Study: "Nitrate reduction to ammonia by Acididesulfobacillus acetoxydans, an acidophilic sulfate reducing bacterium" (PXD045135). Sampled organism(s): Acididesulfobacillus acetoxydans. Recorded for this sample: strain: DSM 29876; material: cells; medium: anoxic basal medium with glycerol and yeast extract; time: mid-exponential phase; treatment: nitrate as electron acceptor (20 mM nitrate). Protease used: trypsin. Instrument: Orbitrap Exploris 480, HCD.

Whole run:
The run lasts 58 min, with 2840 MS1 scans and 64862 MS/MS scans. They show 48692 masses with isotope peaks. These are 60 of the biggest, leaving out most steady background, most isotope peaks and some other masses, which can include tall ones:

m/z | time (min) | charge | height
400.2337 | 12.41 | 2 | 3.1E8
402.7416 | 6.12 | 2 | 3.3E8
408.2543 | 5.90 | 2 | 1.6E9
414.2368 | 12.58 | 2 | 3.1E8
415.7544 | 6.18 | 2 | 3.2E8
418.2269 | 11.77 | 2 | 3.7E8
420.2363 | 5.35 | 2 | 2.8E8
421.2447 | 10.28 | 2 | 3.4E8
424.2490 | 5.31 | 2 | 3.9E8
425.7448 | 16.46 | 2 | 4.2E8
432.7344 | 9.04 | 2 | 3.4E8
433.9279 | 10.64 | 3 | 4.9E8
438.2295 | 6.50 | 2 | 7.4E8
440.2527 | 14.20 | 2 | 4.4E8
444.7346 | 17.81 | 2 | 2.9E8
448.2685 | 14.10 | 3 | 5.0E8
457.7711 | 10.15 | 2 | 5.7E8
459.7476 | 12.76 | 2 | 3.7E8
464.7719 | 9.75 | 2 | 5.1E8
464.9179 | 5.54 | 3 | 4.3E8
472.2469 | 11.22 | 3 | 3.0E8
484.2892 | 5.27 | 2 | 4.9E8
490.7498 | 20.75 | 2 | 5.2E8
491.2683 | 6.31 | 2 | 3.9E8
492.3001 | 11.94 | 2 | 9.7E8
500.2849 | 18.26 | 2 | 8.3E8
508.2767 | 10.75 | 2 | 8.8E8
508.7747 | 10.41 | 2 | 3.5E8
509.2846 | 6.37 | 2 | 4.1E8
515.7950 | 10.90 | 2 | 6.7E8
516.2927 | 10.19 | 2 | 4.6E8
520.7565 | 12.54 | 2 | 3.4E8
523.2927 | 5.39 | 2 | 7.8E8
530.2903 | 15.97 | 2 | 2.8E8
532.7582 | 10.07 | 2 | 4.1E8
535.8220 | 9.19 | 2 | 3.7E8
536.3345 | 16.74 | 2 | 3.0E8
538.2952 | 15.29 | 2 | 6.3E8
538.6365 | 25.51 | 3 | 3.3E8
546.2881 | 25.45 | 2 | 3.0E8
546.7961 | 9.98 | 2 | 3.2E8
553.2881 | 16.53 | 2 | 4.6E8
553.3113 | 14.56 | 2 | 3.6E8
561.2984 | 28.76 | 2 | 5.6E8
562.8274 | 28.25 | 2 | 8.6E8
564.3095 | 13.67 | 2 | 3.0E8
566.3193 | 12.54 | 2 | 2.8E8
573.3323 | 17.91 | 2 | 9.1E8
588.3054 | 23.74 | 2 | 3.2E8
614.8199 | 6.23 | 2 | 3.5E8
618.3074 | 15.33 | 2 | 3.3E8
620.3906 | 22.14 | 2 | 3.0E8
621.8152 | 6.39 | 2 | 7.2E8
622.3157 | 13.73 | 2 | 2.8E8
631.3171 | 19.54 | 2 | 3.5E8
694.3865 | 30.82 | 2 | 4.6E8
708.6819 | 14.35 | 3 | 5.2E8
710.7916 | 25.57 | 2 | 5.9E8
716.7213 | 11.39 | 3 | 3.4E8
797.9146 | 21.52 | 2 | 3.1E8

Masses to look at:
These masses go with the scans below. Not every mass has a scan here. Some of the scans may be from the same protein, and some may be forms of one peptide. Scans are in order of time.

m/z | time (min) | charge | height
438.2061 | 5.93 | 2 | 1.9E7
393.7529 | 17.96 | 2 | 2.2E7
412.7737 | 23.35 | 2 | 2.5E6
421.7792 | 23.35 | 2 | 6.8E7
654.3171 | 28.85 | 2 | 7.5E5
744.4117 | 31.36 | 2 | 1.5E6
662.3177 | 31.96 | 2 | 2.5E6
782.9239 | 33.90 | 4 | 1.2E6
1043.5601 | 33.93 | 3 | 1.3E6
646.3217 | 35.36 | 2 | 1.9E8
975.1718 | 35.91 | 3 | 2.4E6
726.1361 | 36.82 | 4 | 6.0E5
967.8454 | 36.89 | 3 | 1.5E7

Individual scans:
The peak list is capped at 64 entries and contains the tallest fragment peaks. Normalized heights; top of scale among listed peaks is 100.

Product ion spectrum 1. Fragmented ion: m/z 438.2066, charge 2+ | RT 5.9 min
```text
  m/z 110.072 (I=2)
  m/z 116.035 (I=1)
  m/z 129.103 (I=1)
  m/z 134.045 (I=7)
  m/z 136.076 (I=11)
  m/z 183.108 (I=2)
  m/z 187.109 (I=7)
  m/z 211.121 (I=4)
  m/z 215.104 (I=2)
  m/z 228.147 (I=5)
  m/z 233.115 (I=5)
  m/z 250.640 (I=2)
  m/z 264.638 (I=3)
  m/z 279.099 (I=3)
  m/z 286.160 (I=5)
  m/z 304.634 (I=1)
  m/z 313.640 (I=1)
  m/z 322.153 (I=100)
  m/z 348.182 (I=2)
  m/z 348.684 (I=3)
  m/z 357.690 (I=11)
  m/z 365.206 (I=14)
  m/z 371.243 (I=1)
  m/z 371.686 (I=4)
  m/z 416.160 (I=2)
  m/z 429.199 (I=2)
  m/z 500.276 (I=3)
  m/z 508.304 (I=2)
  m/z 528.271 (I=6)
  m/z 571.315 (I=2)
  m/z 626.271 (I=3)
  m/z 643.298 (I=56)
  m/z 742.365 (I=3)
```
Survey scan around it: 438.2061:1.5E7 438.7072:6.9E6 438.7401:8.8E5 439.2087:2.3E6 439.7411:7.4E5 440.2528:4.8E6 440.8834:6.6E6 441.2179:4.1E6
Top candidate: ARHYDVD
Est. probability: 0.99
Protein: succinate dehydrogenase (DEACI_2530, A0A8S0X5Q6)
Annotation: imm(H) = 110.072; y1-H2O = 116.035; y1 = 134.045; imm(Y) = 136.076; b2-NH3 = 211.121; y2-H2O = 215.104; b2 = 228.147; y2 = 233.115; b4++ = 264.638; int. YD = 279.099; b5-NH3++ = 313.640; b5++ = 322.153; b3-NH3 = 348.182; b3 = 365.206; b6++ = 371.686; int. HYD = 416.160; precursor-H2O++ = 429.199; a4 = 500.276; b4 = 528.271; b5-NH3 = 626.271; b5 = 643.298; b6 = 742.365

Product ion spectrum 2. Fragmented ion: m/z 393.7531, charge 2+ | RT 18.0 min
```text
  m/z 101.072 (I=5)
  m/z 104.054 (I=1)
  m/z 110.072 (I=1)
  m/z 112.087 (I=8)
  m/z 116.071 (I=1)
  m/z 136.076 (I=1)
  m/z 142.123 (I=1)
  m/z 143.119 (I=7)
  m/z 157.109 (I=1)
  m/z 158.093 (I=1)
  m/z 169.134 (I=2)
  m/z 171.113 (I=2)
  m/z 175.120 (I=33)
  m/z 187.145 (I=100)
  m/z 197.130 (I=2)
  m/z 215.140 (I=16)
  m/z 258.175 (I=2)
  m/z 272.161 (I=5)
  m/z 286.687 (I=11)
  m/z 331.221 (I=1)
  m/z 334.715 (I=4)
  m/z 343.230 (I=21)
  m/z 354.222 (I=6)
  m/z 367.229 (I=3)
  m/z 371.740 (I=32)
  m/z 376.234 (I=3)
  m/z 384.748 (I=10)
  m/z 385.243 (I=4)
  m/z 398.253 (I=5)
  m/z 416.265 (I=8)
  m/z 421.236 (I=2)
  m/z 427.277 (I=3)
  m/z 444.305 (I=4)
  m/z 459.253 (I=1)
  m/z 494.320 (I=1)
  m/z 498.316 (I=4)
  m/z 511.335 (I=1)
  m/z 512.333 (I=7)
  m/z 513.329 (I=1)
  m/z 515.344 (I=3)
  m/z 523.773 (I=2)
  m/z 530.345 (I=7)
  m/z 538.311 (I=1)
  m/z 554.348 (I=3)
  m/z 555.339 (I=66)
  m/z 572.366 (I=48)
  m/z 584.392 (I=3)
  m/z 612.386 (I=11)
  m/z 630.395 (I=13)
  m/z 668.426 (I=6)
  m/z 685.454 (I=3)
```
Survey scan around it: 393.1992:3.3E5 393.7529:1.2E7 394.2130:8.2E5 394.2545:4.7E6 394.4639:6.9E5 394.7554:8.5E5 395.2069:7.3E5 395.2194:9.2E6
Top candidate: TLGALRR
Est. probability: 0.99
Protein: succinate dehydrogenase (DEACI_2530, A0A8S0X5Q6)
Annotation: imm(R-NH3) = 112.087; int. LG-CO = 143.119; y1-H2O = 157.109; y1-NH3 = 158.093; int. LG = 171.113; y1 = 175.120; a2 = 187.145; b2-H2O = 197.130; b2 = 215.140; y4++ = 258.175; b3 = 272.161; y5++ = 286.687; y2 = 331.221; y6-NH3++ = 334.715; y6++ = 343.230; precursor-H2O++ = 384.748; precursor-NH3++ = 385.243; int. GALR = 398.253; y3-NH3 = 427.277; y3 = 444.305; y4-NH3 = 498.316; y4 = 515.344; y5-NH3 = 555.339; y5 = 572.366; a6 = 584.392; b6 = 612.386; y6-NH3 = 668.426; y6 = 685.454

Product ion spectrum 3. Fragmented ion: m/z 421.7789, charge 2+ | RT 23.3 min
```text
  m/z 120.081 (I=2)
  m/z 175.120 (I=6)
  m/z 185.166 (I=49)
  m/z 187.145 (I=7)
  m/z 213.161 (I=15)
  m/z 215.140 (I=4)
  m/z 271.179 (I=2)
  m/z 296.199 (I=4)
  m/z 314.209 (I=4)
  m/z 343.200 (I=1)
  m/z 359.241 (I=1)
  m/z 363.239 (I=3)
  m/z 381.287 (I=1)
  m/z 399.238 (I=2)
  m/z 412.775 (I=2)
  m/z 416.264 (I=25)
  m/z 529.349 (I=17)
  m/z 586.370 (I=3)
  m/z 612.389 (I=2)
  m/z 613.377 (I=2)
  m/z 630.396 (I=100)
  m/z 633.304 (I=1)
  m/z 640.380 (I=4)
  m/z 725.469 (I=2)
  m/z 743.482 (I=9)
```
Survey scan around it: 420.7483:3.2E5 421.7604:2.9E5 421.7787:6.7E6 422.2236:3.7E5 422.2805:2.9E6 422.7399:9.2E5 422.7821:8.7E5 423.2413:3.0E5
Top candidate: VITLGALR
Est. probability: 0.99
Protein: succinate dehydrogenase (DEACI_2530, A0A8S0X5Q6)
Annotation: y1 = 175.120; a2 = 185.166; int. IT-CO = 187.145; b2 = 213.161; int. IT = 215.140; y2-NH3 = 271.179; b3-H2O = 296.199; b3 = 314.209; int. TLGA = 343.200; y3 = 359.241; y7-H2O++ = 363.239; y4-NH3 = 399.238; precursor-H2O++ = 412.775; y4 = 416.264; y5 = 529.349; y6-H2O = 612.389; y6 = 630.396; y7-H2O = 725.469; y7 = 743.482

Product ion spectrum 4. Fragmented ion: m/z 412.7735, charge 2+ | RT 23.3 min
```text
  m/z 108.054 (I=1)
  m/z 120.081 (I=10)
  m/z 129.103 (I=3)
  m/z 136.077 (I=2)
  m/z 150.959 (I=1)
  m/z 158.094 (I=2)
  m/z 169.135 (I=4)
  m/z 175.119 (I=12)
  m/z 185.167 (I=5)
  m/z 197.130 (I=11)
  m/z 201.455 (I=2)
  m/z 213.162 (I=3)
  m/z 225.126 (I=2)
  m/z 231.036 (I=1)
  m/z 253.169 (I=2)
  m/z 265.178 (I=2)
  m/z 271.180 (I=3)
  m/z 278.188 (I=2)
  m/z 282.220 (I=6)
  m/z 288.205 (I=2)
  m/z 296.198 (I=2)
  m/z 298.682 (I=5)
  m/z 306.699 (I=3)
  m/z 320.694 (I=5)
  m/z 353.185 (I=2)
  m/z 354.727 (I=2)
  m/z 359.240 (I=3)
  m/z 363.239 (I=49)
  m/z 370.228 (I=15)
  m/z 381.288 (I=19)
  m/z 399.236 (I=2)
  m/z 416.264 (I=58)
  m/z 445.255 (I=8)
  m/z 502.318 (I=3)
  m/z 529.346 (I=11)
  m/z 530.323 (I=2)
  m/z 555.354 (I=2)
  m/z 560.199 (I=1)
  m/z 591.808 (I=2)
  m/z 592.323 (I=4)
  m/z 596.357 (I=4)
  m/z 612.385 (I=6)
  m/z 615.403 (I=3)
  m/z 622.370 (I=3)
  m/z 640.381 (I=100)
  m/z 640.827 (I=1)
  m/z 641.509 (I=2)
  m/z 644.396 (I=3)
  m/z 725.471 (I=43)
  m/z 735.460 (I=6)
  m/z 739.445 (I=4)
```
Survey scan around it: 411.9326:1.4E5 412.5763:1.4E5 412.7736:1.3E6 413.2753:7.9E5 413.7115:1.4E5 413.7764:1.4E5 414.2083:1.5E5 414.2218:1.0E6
Relative to scan 3, the neutral mass is about 18.01 Da lighter. The peaks in common include that scan's b2, y1, y3, y4 and y5. Moved by the same mass: that scan's b3 to 296.198, y6 to 612.385, y7 to 725.471.
Top candidate: VIT[Dehydrated]LGALR
Est. probability: 0.90
Protein: succinate dehydrogenase (DEACI_2530, A0A8S0X5Q6)
Annotation: y1-NH3 = 158.094; int. IT[Dehydrated]-CO = 169.135; y1 = 175.119; a2 = 185.167; int. IT[Dehydrated] = 197.130; b2 = 213.162; y5++ = 265.178; y2-NH3 = 271.180; b3-H2O = 278.188; y2 = 288.205; b3 = 296.198; y6++ = 306.699; y7-NH3++ = 354.727; y3 = 359.240; y7++ = 363.239; y4-NH3 = 399.236; y4 = 416.264; y5 = 529.346; y6 = 612.385; y7 = 725.471

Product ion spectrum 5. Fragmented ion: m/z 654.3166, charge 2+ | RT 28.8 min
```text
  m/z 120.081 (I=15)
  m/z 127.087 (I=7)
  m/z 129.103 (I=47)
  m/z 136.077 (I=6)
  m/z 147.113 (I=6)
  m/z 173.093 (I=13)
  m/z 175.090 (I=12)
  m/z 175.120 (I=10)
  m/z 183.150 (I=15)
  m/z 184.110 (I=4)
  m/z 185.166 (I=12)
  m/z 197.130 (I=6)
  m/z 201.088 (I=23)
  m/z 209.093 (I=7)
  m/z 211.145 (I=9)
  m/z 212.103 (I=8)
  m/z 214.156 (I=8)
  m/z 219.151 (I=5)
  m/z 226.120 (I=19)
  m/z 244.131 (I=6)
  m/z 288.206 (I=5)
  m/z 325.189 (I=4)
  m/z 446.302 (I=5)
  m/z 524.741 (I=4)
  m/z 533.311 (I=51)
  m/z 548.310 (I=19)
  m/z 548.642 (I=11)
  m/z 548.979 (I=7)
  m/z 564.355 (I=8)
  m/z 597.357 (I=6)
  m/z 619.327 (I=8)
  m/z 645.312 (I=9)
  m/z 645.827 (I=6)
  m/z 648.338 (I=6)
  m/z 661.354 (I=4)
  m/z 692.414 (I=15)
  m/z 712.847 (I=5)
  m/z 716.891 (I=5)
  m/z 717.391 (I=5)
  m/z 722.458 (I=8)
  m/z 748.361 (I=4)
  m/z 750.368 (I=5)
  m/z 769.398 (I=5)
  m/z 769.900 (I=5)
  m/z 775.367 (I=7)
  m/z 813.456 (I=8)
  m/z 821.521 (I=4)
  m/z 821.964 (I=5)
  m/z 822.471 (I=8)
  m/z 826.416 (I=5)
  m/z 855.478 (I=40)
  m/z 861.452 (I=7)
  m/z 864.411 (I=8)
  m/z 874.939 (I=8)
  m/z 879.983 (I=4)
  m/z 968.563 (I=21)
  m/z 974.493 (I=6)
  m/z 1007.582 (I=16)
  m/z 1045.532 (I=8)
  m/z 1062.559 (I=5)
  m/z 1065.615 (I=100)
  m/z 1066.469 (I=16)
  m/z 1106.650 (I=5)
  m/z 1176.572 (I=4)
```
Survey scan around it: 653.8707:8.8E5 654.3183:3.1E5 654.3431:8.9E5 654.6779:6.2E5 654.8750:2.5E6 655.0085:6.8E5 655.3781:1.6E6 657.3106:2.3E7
Top candidate: QLWNM[Oxidation]MELAR
Est. probability: 0.75
Alternatives: QLW[Oxidation]NMMELAR (prob. 0.10); none of these (prob. 0.15)
Positional isomers that this scan does not fully resolve.
Protein: succinate dehydrogenase (DEACI_2530, A0A8S0X5Q6)
Annotation under the best match: y1 = 175.120; a2 = 214.156; y8-H2O++ = 524.741; y5 = 619.327; precursor-H2O++ = 645.312; y6-H2O = 748.361; y8 = 1066.469
Likely interfering peptide: DKPLYQYLIR (2+, m/z 654.87): b2 = 244.131; y4 = 564.355; y6 = 855.478; y7 = 968.563; y8 = 1065.615

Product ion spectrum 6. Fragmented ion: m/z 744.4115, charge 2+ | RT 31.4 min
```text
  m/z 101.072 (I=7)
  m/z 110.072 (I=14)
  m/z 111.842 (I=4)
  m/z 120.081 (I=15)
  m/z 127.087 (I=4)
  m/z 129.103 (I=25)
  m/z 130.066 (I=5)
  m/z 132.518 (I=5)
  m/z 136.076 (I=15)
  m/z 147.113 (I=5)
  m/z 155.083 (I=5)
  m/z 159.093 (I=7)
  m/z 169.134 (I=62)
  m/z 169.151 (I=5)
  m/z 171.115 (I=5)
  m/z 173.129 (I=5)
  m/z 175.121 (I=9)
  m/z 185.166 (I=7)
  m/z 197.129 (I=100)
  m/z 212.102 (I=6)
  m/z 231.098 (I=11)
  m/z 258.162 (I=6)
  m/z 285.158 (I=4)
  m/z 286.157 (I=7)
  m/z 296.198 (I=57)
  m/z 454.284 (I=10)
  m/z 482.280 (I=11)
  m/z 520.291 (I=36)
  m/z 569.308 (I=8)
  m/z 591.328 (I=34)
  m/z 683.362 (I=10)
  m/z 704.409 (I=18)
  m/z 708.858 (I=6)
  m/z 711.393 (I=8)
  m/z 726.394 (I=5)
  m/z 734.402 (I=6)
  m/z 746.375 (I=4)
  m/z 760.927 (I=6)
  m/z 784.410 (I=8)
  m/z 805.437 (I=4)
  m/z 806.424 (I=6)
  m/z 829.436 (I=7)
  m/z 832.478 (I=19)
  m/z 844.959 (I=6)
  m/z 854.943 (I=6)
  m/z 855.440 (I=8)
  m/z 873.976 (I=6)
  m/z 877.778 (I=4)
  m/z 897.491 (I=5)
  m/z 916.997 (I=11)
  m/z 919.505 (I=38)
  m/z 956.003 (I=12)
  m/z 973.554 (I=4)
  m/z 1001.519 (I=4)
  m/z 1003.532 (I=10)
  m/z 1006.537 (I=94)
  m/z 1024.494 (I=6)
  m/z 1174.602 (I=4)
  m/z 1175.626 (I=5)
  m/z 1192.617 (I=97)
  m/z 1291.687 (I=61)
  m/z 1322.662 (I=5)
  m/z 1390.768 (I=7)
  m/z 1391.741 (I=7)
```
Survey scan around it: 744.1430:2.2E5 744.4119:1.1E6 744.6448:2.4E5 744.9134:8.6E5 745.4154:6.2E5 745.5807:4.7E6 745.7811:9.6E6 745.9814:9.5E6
Top candidate: PVVWSSQIAPFTR
Est. probability: 0.99
Protein: succinate dehydrogenase (DEACI_2530, A0A8S0X5Q6)
Annotation: imm(Q) = 101.072; imm(F) = 120.081; imm(W) = 159.093; a2 = 169.134; y1 = 175.121; b2 = 197.129; int. VW-CO = 258.162; int. VW = 286.157; b3 = 296.198; a4 = 454.284; b4 = 482.280; y4 = 520.291; b5 = 569.308; y5 = 591.328; y6 = 704.409; b7 = 784.410; y7 = 832.478; b8 = 897.491; y8 = 919.505; y9 = 1006.537; y10-H2O = 1174.602; y10 = 1192.617; y11 = 1291.687; y12 = 1390.768

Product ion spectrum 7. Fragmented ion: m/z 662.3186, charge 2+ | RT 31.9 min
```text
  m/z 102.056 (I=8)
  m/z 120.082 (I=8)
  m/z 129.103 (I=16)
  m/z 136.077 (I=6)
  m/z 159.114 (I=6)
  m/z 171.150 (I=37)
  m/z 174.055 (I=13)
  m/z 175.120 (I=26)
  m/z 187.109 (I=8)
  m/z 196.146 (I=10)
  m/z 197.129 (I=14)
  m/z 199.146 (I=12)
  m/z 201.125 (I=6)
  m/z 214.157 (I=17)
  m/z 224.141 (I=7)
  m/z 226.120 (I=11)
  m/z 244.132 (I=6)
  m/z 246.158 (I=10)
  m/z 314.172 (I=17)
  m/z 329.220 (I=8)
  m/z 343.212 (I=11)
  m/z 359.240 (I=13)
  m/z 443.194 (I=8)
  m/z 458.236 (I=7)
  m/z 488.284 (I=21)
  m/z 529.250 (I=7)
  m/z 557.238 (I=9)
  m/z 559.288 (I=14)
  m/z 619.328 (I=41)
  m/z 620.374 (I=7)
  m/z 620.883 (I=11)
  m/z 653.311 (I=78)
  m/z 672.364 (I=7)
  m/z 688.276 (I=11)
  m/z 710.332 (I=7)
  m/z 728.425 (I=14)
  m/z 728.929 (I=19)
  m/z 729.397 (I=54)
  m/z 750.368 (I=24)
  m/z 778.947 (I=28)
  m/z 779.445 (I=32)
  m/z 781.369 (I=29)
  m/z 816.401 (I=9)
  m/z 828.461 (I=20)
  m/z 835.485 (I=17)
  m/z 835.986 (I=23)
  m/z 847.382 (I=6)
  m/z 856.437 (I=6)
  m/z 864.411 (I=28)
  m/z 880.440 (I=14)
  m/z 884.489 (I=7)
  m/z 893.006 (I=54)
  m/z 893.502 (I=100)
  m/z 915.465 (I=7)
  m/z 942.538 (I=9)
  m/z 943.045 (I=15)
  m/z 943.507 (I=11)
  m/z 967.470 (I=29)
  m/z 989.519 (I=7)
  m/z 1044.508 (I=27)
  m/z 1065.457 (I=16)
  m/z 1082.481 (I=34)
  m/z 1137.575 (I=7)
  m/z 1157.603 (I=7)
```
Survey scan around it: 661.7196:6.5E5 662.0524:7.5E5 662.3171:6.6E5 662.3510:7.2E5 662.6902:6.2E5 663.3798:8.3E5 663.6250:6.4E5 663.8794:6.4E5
Top candidate: QLW[Oxidation]NM[Oxidation]MELAR
Est. probability: 0.60
Alternatives: QLWNM[Oxidation]M[Oxidation]ELAR (prob. 0.40)
Positional isomers that this scan does not fully resolve.
Protein: succinate dehydrogenase (DEACI_2530, A0A8S0X5Q6)
Annotation under the best match: imm(E) = 102.056; y1 = 175.120; a2 = 214.157; b2-H2O = 224.141; y2 = 246.158; int. ELA = 314.172; y3 = 359.240; y4 = 488.284; y5 = 619.328; precursor-H2O++ = 653.311; b5-NH3 = 688.276; y7-CH4SO = 816.401; y8-NH3 = 1065.457; y8 = 1082.481
Likely interfering peptide: VSGLSVAEMFQR (2+, m/z 662.35): b2 = 187.109; b3 = 244.132; y5 = 710.332; y6 = 781.369; y7 = 880.440; y8 = 967.470; y10 = 1137.575

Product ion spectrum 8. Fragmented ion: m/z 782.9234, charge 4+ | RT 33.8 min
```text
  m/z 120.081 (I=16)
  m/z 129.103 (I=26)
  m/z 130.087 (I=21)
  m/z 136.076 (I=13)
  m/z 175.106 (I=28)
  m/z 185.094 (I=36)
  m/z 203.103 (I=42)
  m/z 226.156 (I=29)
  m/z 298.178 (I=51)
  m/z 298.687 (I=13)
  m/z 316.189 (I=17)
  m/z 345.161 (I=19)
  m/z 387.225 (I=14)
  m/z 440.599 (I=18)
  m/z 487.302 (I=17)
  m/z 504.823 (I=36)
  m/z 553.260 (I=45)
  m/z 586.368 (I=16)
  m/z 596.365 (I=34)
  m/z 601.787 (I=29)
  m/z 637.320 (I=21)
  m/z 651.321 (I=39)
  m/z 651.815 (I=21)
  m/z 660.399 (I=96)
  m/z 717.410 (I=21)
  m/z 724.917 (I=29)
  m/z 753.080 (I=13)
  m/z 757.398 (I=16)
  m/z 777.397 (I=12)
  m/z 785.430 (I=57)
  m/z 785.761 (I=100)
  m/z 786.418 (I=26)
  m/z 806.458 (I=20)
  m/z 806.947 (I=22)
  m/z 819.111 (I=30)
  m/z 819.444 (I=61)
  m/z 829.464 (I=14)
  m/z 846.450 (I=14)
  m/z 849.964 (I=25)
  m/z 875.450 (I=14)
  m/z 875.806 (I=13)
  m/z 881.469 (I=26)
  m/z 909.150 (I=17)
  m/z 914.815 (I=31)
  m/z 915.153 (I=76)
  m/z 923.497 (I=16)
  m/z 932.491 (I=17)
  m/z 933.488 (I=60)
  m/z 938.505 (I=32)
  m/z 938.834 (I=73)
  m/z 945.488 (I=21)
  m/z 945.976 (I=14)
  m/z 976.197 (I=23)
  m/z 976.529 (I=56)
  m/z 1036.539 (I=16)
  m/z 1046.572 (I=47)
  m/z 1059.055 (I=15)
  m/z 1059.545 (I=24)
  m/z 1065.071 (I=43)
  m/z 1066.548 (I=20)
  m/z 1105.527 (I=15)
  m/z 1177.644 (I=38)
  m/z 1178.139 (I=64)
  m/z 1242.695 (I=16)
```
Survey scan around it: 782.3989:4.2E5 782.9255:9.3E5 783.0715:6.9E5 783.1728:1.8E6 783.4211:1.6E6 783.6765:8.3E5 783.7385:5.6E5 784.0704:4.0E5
Top candidate: TTLATWTPKGPEFSYEPVDVSLIPPRAR
Est. probability: 0.99
Protein: succinate dehydrogenase (DEACI_2530, A0A8S0X5Q6)
Annotation: imm(F) = 120.081; imm(Y) = 136.076; a2 = 175.106; b2-H2O = 185.094; b2 = 203.103; int. PK = 226.156; b3-H2O = 298.178; y5++ = 298.687; b3 = 316.189; b4 = 387.225; y12+++ = 440.599; y9++ = 504.823; y5 = 596.365; y12++ = 660.399; y13++ = 724.917; y20+++ = 753.080; b7-H2O = 757.398; y21+++ = 785.430; y21+++ 13C = 785.761; y14++ = 806.458; y22+++ = 819.111; y22+++ 13C = 819.444; y15++ = 849.964; y24+++ = 914.815; y24+++ 13C = 915.153; y16++ = 923.497; y25+++ = 938.505; y25+++ 13C = 938.834; y26+++ = 976.197; y26+++ 13C = 976.529; y18++ = 1036.539; y19++ = 1065.071; y21++ = 1177.644; y21++ 13C = 1178.139
Likely interfering peptide: MVNIAMHGHNPVLSEMVVAAAR (3+, m/z 783.07): b3 = 345.161; y5 = 487.302; y6 = 586.368; y7 = 717.410; y9 = 933.488; y10 = 1046.572; y12 = 1242.695

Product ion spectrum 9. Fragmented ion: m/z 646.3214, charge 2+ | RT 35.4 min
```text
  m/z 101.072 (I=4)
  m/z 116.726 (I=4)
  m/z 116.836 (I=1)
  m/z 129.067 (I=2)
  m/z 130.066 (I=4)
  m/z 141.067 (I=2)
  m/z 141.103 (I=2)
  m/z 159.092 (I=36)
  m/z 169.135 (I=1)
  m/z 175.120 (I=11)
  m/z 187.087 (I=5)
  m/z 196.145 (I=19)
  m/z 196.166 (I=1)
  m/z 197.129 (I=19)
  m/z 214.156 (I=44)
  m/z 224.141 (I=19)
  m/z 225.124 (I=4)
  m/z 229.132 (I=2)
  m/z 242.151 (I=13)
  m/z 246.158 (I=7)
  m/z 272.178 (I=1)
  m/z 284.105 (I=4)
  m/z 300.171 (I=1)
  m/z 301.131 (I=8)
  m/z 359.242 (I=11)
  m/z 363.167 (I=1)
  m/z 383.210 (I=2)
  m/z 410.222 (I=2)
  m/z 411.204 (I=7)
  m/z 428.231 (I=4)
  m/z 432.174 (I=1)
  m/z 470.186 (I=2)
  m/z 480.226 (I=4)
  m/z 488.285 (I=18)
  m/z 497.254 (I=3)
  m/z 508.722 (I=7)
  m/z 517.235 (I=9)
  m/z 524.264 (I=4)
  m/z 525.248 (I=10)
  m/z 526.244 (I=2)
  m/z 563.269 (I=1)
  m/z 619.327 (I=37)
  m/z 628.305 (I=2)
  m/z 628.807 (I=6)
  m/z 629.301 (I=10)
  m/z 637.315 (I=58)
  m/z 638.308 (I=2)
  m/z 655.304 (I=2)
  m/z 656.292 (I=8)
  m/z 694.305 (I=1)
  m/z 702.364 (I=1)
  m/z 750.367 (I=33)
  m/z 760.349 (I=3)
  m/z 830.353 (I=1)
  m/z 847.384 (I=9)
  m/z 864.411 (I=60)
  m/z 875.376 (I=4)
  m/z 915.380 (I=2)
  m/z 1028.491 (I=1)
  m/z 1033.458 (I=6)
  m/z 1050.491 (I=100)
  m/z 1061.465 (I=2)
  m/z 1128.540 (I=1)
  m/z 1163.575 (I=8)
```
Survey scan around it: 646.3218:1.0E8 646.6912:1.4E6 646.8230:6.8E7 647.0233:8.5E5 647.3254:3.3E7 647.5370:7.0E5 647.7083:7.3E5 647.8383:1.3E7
Top candidate: QLWNMMELAR
Est. probability: 0.99
Protein: succinate dehydrogenase (DEACI_2530, A0A8S0X5Q6)
Annotation: a1 = 101.072; imm(W) = 159.092; y1 = 175.120; a2 = 214.156; b2-H2O = 224.141; b2-NH3 = 225.124; y2-NH3 = 229.132; b2 = 242.151; y2 = 246.158; int. LW-CO = 272.178; int. LW = 300.171; int. WN = 301.131; y3 = 359.242; b3-H2O = 410.222; b3-NH3 = 411.204; b3 = 428.231; int. WNM = 432.174; y4 = 488.285; y8-NH3++ = 517.235; b4-H2O = 524.264; b4-NH3 = 525.248; y5 = 619.327; precursor-H2O++ = 637.315; b5-H2O = 655.304; b5-NH3 = 656.292; y6 = 750.367; y7-NH3 = 847.384; y7 = 864.411; y8-NH3 = 1033.458; y8 = 1050.491; y9 = 1163.575

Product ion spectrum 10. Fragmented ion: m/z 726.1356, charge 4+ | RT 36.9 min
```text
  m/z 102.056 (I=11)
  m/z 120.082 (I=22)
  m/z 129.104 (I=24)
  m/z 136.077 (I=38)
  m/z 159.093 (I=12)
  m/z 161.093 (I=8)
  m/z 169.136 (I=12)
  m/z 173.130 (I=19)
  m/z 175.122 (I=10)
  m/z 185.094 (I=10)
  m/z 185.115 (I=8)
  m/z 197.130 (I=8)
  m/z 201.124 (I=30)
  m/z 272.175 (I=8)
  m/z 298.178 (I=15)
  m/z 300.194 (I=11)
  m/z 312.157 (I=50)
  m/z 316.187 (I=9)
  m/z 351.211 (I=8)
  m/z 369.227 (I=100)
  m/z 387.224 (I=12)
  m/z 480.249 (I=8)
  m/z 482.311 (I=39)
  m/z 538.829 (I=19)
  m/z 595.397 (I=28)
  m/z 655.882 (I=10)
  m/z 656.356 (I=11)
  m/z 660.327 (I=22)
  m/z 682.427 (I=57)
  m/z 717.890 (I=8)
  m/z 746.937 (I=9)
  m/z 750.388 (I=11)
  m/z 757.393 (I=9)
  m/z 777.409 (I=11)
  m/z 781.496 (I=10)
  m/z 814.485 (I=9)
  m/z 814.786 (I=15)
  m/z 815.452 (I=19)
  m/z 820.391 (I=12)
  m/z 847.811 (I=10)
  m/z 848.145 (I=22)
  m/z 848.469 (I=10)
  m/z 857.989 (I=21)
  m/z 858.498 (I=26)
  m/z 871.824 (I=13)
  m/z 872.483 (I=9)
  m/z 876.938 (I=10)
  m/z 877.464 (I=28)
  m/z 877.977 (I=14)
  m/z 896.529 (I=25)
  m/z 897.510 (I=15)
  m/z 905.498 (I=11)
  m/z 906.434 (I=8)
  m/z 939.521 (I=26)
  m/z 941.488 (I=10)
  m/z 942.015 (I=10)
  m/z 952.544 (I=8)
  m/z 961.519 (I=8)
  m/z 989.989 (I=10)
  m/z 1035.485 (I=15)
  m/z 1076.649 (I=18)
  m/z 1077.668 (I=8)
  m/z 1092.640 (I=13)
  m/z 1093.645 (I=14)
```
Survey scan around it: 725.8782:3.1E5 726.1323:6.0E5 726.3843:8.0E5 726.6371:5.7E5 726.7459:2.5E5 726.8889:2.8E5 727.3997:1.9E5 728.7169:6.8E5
Compared with scan 8, the neutral mass is about 227.15 Da lighter. Recurring here: scan 8's b3 and b4. Shifted by that mass, divided by the ion's charge: that scan's y5++ to 185.115 (y3++ here).
Top candidate: TTLATWTPKGPEFSYEPVDVSLIPPR
Est. probability: 0.90
Protein: succinate dehydrogenase (DEACI_2530, A0A8S0X5Q6)
Annotation: imm(E) = 102.056; imm(F) = 120.082; imm(Y) = 136.077; imm(W) = 159.093; y1 = 175.122; b2-H2O = 185.094; y3++ = 185.115; y2 = 272.175; b3-H2O = 298.178; int. VSL = 300.194; int. PVD = 312.157; b3 = 316.187; y3 = 369.227; b4 = 387.224; y4 = 482.311; y5 = 595.397; y6 = 682.427; b14-H2O++ = 750.388; b7-H2O = 757.393; y7 = 781.496; y8 = 896.529; y10 = 1092.640; y10 13C = 1093.645

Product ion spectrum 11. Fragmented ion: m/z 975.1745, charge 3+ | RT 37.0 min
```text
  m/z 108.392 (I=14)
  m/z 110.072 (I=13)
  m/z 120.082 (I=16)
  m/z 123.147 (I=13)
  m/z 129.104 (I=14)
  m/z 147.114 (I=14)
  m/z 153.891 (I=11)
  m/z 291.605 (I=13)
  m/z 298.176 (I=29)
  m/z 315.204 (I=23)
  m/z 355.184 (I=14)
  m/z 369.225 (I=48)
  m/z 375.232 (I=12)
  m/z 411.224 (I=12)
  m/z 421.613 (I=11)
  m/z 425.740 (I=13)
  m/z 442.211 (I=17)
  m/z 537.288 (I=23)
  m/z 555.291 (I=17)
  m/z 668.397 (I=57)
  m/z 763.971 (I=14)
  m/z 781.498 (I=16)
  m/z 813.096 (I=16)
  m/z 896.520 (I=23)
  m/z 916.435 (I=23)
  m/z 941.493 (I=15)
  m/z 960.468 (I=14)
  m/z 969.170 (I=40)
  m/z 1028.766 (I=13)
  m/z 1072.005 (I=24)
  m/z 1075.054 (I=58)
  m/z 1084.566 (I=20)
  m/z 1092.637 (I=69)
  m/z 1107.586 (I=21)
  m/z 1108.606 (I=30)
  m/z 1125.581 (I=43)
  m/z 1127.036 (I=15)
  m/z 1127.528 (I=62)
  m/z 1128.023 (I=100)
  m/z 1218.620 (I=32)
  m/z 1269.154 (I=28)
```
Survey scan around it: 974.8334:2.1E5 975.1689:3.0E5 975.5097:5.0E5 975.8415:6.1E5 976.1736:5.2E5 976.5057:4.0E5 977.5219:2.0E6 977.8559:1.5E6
Top candidate: TTLATWTPKGPEFSYEPVDVSLIPPR + a sodium ion in place of a proton (+21.982 Da) (site open)
Est. probability: 0.40
Alternatives: none of these (prob. 0.60)
Protein: succinate dehydrogenase (DEACI_2530, A0A8S0X5Q6), if the peptide is right
Annotation: imm(F) = 120.082; b3-H2O = 298.176; y3 = 369.225; int. PVDV = 411.224; y7 = 781.498; y8 = 896.520; b16++ = 916.435; y25+++ = 941.493; precursor-H2O+++ = 969.170; b19++ = 1072.005; y19++ = 1075.054; y10 = 1092.637; y20++ = 1125.581; y21++ = 1218.620; y22++ = 1269.154

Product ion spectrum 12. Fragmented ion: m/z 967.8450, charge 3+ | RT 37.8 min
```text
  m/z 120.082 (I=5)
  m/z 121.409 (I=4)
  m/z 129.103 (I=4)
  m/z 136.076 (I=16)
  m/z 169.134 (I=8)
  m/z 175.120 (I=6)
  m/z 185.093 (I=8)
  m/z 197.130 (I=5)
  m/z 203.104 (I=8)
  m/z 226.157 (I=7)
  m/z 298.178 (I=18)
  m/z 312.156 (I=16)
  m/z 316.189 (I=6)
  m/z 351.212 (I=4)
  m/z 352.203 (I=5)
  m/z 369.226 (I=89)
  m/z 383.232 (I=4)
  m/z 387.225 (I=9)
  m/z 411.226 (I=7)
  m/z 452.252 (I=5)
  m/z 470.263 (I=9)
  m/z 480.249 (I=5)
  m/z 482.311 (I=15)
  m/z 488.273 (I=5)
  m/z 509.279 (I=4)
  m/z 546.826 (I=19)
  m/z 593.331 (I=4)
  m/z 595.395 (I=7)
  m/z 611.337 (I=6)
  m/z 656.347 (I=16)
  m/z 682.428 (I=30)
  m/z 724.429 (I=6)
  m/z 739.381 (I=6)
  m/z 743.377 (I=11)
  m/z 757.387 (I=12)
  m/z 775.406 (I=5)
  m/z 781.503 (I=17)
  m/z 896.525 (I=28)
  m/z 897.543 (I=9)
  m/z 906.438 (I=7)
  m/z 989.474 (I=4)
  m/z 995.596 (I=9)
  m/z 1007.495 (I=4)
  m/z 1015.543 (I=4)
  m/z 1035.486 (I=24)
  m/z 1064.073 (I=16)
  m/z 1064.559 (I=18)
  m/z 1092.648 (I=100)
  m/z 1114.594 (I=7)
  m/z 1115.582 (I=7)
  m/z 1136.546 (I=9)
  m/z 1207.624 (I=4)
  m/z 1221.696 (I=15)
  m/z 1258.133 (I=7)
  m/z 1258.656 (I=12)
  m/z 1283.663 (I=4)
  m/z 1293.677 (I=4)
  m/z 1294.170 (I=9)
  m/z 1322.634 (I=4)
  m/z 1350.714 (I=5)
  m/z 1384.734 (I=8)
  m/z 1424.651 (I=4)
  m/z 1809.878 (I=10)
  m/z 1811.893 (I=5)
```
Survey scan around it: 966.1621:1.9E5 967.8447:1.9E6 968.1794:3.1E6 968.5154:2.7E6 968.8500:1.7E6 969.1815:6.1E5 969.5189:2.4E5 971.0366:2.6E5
Same neutral mass as scan 10, at another charge. Shared peaks include that scan's y1, y3, y4, y5, y6, y7, y8 and y10.
Top candidate: TTLATWTPKGPEFSYEPVDVSLIPPR
Est. probability: 0.99
Protein: succinate dehydrogenase (DEACI_2530, A0A8S0X5Q6)
Annotation: imm(F) = 120.082; imm(Y) = 136.076; int. PV-CO = 169.134; y1 = 175.120; b2-H2O = 185.093; int. PV = 197.130; b2 = 203.104; int. PK = 226.157; b3-H2O = 298.178; int. PVD = 312.156; b3 = 316.189; y3-NH3 = 352.203; y3 = 369.226; b4 = 387.225; int. PVDV = 411.226; b5-H2O = 470.263; y4 = 482.311; b5 = 488.273; y10++ = 546.826; y5 = 595.395; y11++ = 611.337; b6-H2O = 656.347; y6 = 682.428; b7-H2O = 757.387; b7 = 775.406; y7 = 781.503; y8 = 896.525; y9 = 995.596; y18++ = 1015.543; y19++ = 1064.073; y10 = 1092.648; y20++ = 1114.594; y21++ = 1207.624; y11 = 1221.696; y22++ = 1258.133; b23-NH3++ = 1258.656; b12 = 1283.663; y23++ = 1293.677; y23++ 13C = 1294.170; y12 = 1384.734; b16 = 1809.878

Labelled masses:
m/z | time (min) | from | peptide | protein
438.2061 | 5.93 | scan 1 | ARHYDVD | succinate dehydrogenase (A0A8S0X5Q6)
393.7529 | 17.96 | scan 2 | TLGALRR | succinate dehydrogenase (A0A8S0X5Q6)
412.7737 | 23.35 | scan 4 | VIT[Dehydrated]LGALR | succinate dehydrogenase (A0A8S0X5Q6)
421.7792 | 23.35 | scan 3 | VITLGALR | succinate dehydrogenase (A0A8S0X5Q6)
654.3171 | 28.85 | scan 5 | QLWNM[Oxidation]MELAR (site uncertain) | succinate dehydrogenase (A0A8S0X5Q6)
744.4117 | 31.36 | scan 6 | PVVWSSQIAPFTR | succinate dehydrogenase (A0A8S0X5Q6)
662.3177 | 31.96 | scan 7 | QLW[Oxidation]NM[Oxidation]MELAR (site uncertain) | succinate dehydrogenase (A0A8S0X5Q6)
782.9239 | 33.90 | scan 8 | TTLATWTPKGPEFSYEPVDVSLIPPRAR | succinate dehydrogenase (A0A8S0X5Q6)
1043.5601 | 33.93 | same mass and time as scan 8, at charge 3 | TTLATWTPKGPEFSYEPVDVSLIPPRAR | succinate dehydrogenase (A0A8S0X5Q6)
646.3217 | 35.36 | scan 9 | QLWNMMELAR | succinate dehydrogenase (A0A8S0X5Q6)
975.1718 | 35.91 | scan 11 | TTLATWTPKGPEFSYEPVDVSLIPPR and a sodium ion in place of a proton (+21.982 Da), position not fixed by the fragments (only a guess) | succinate dehydrogenase (A0A8S0X5Q6), if the peptide is right
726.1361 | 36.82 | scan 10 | TTLATWTPKGPEFSYEPVDVSLIPPR | succinate dehydrogenase (A0A8S0X5Q6)
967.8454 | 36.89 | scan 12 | TTLATWTPKGPEFSYEPVDVSLIPPR | succinate dehydrogenase (A0A8S0X5Q6)

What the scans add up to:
- Scans 1, 2, 3, 4, 5, 6, 7, 8, 9, 10 and 12: 7 peptides of succinate dehydrogenase (DEACI_2530, A0A8S0X5Q6). These scans cover residues 491-522 and 545-577 of its 577 residues. Scan 11 may belong here too.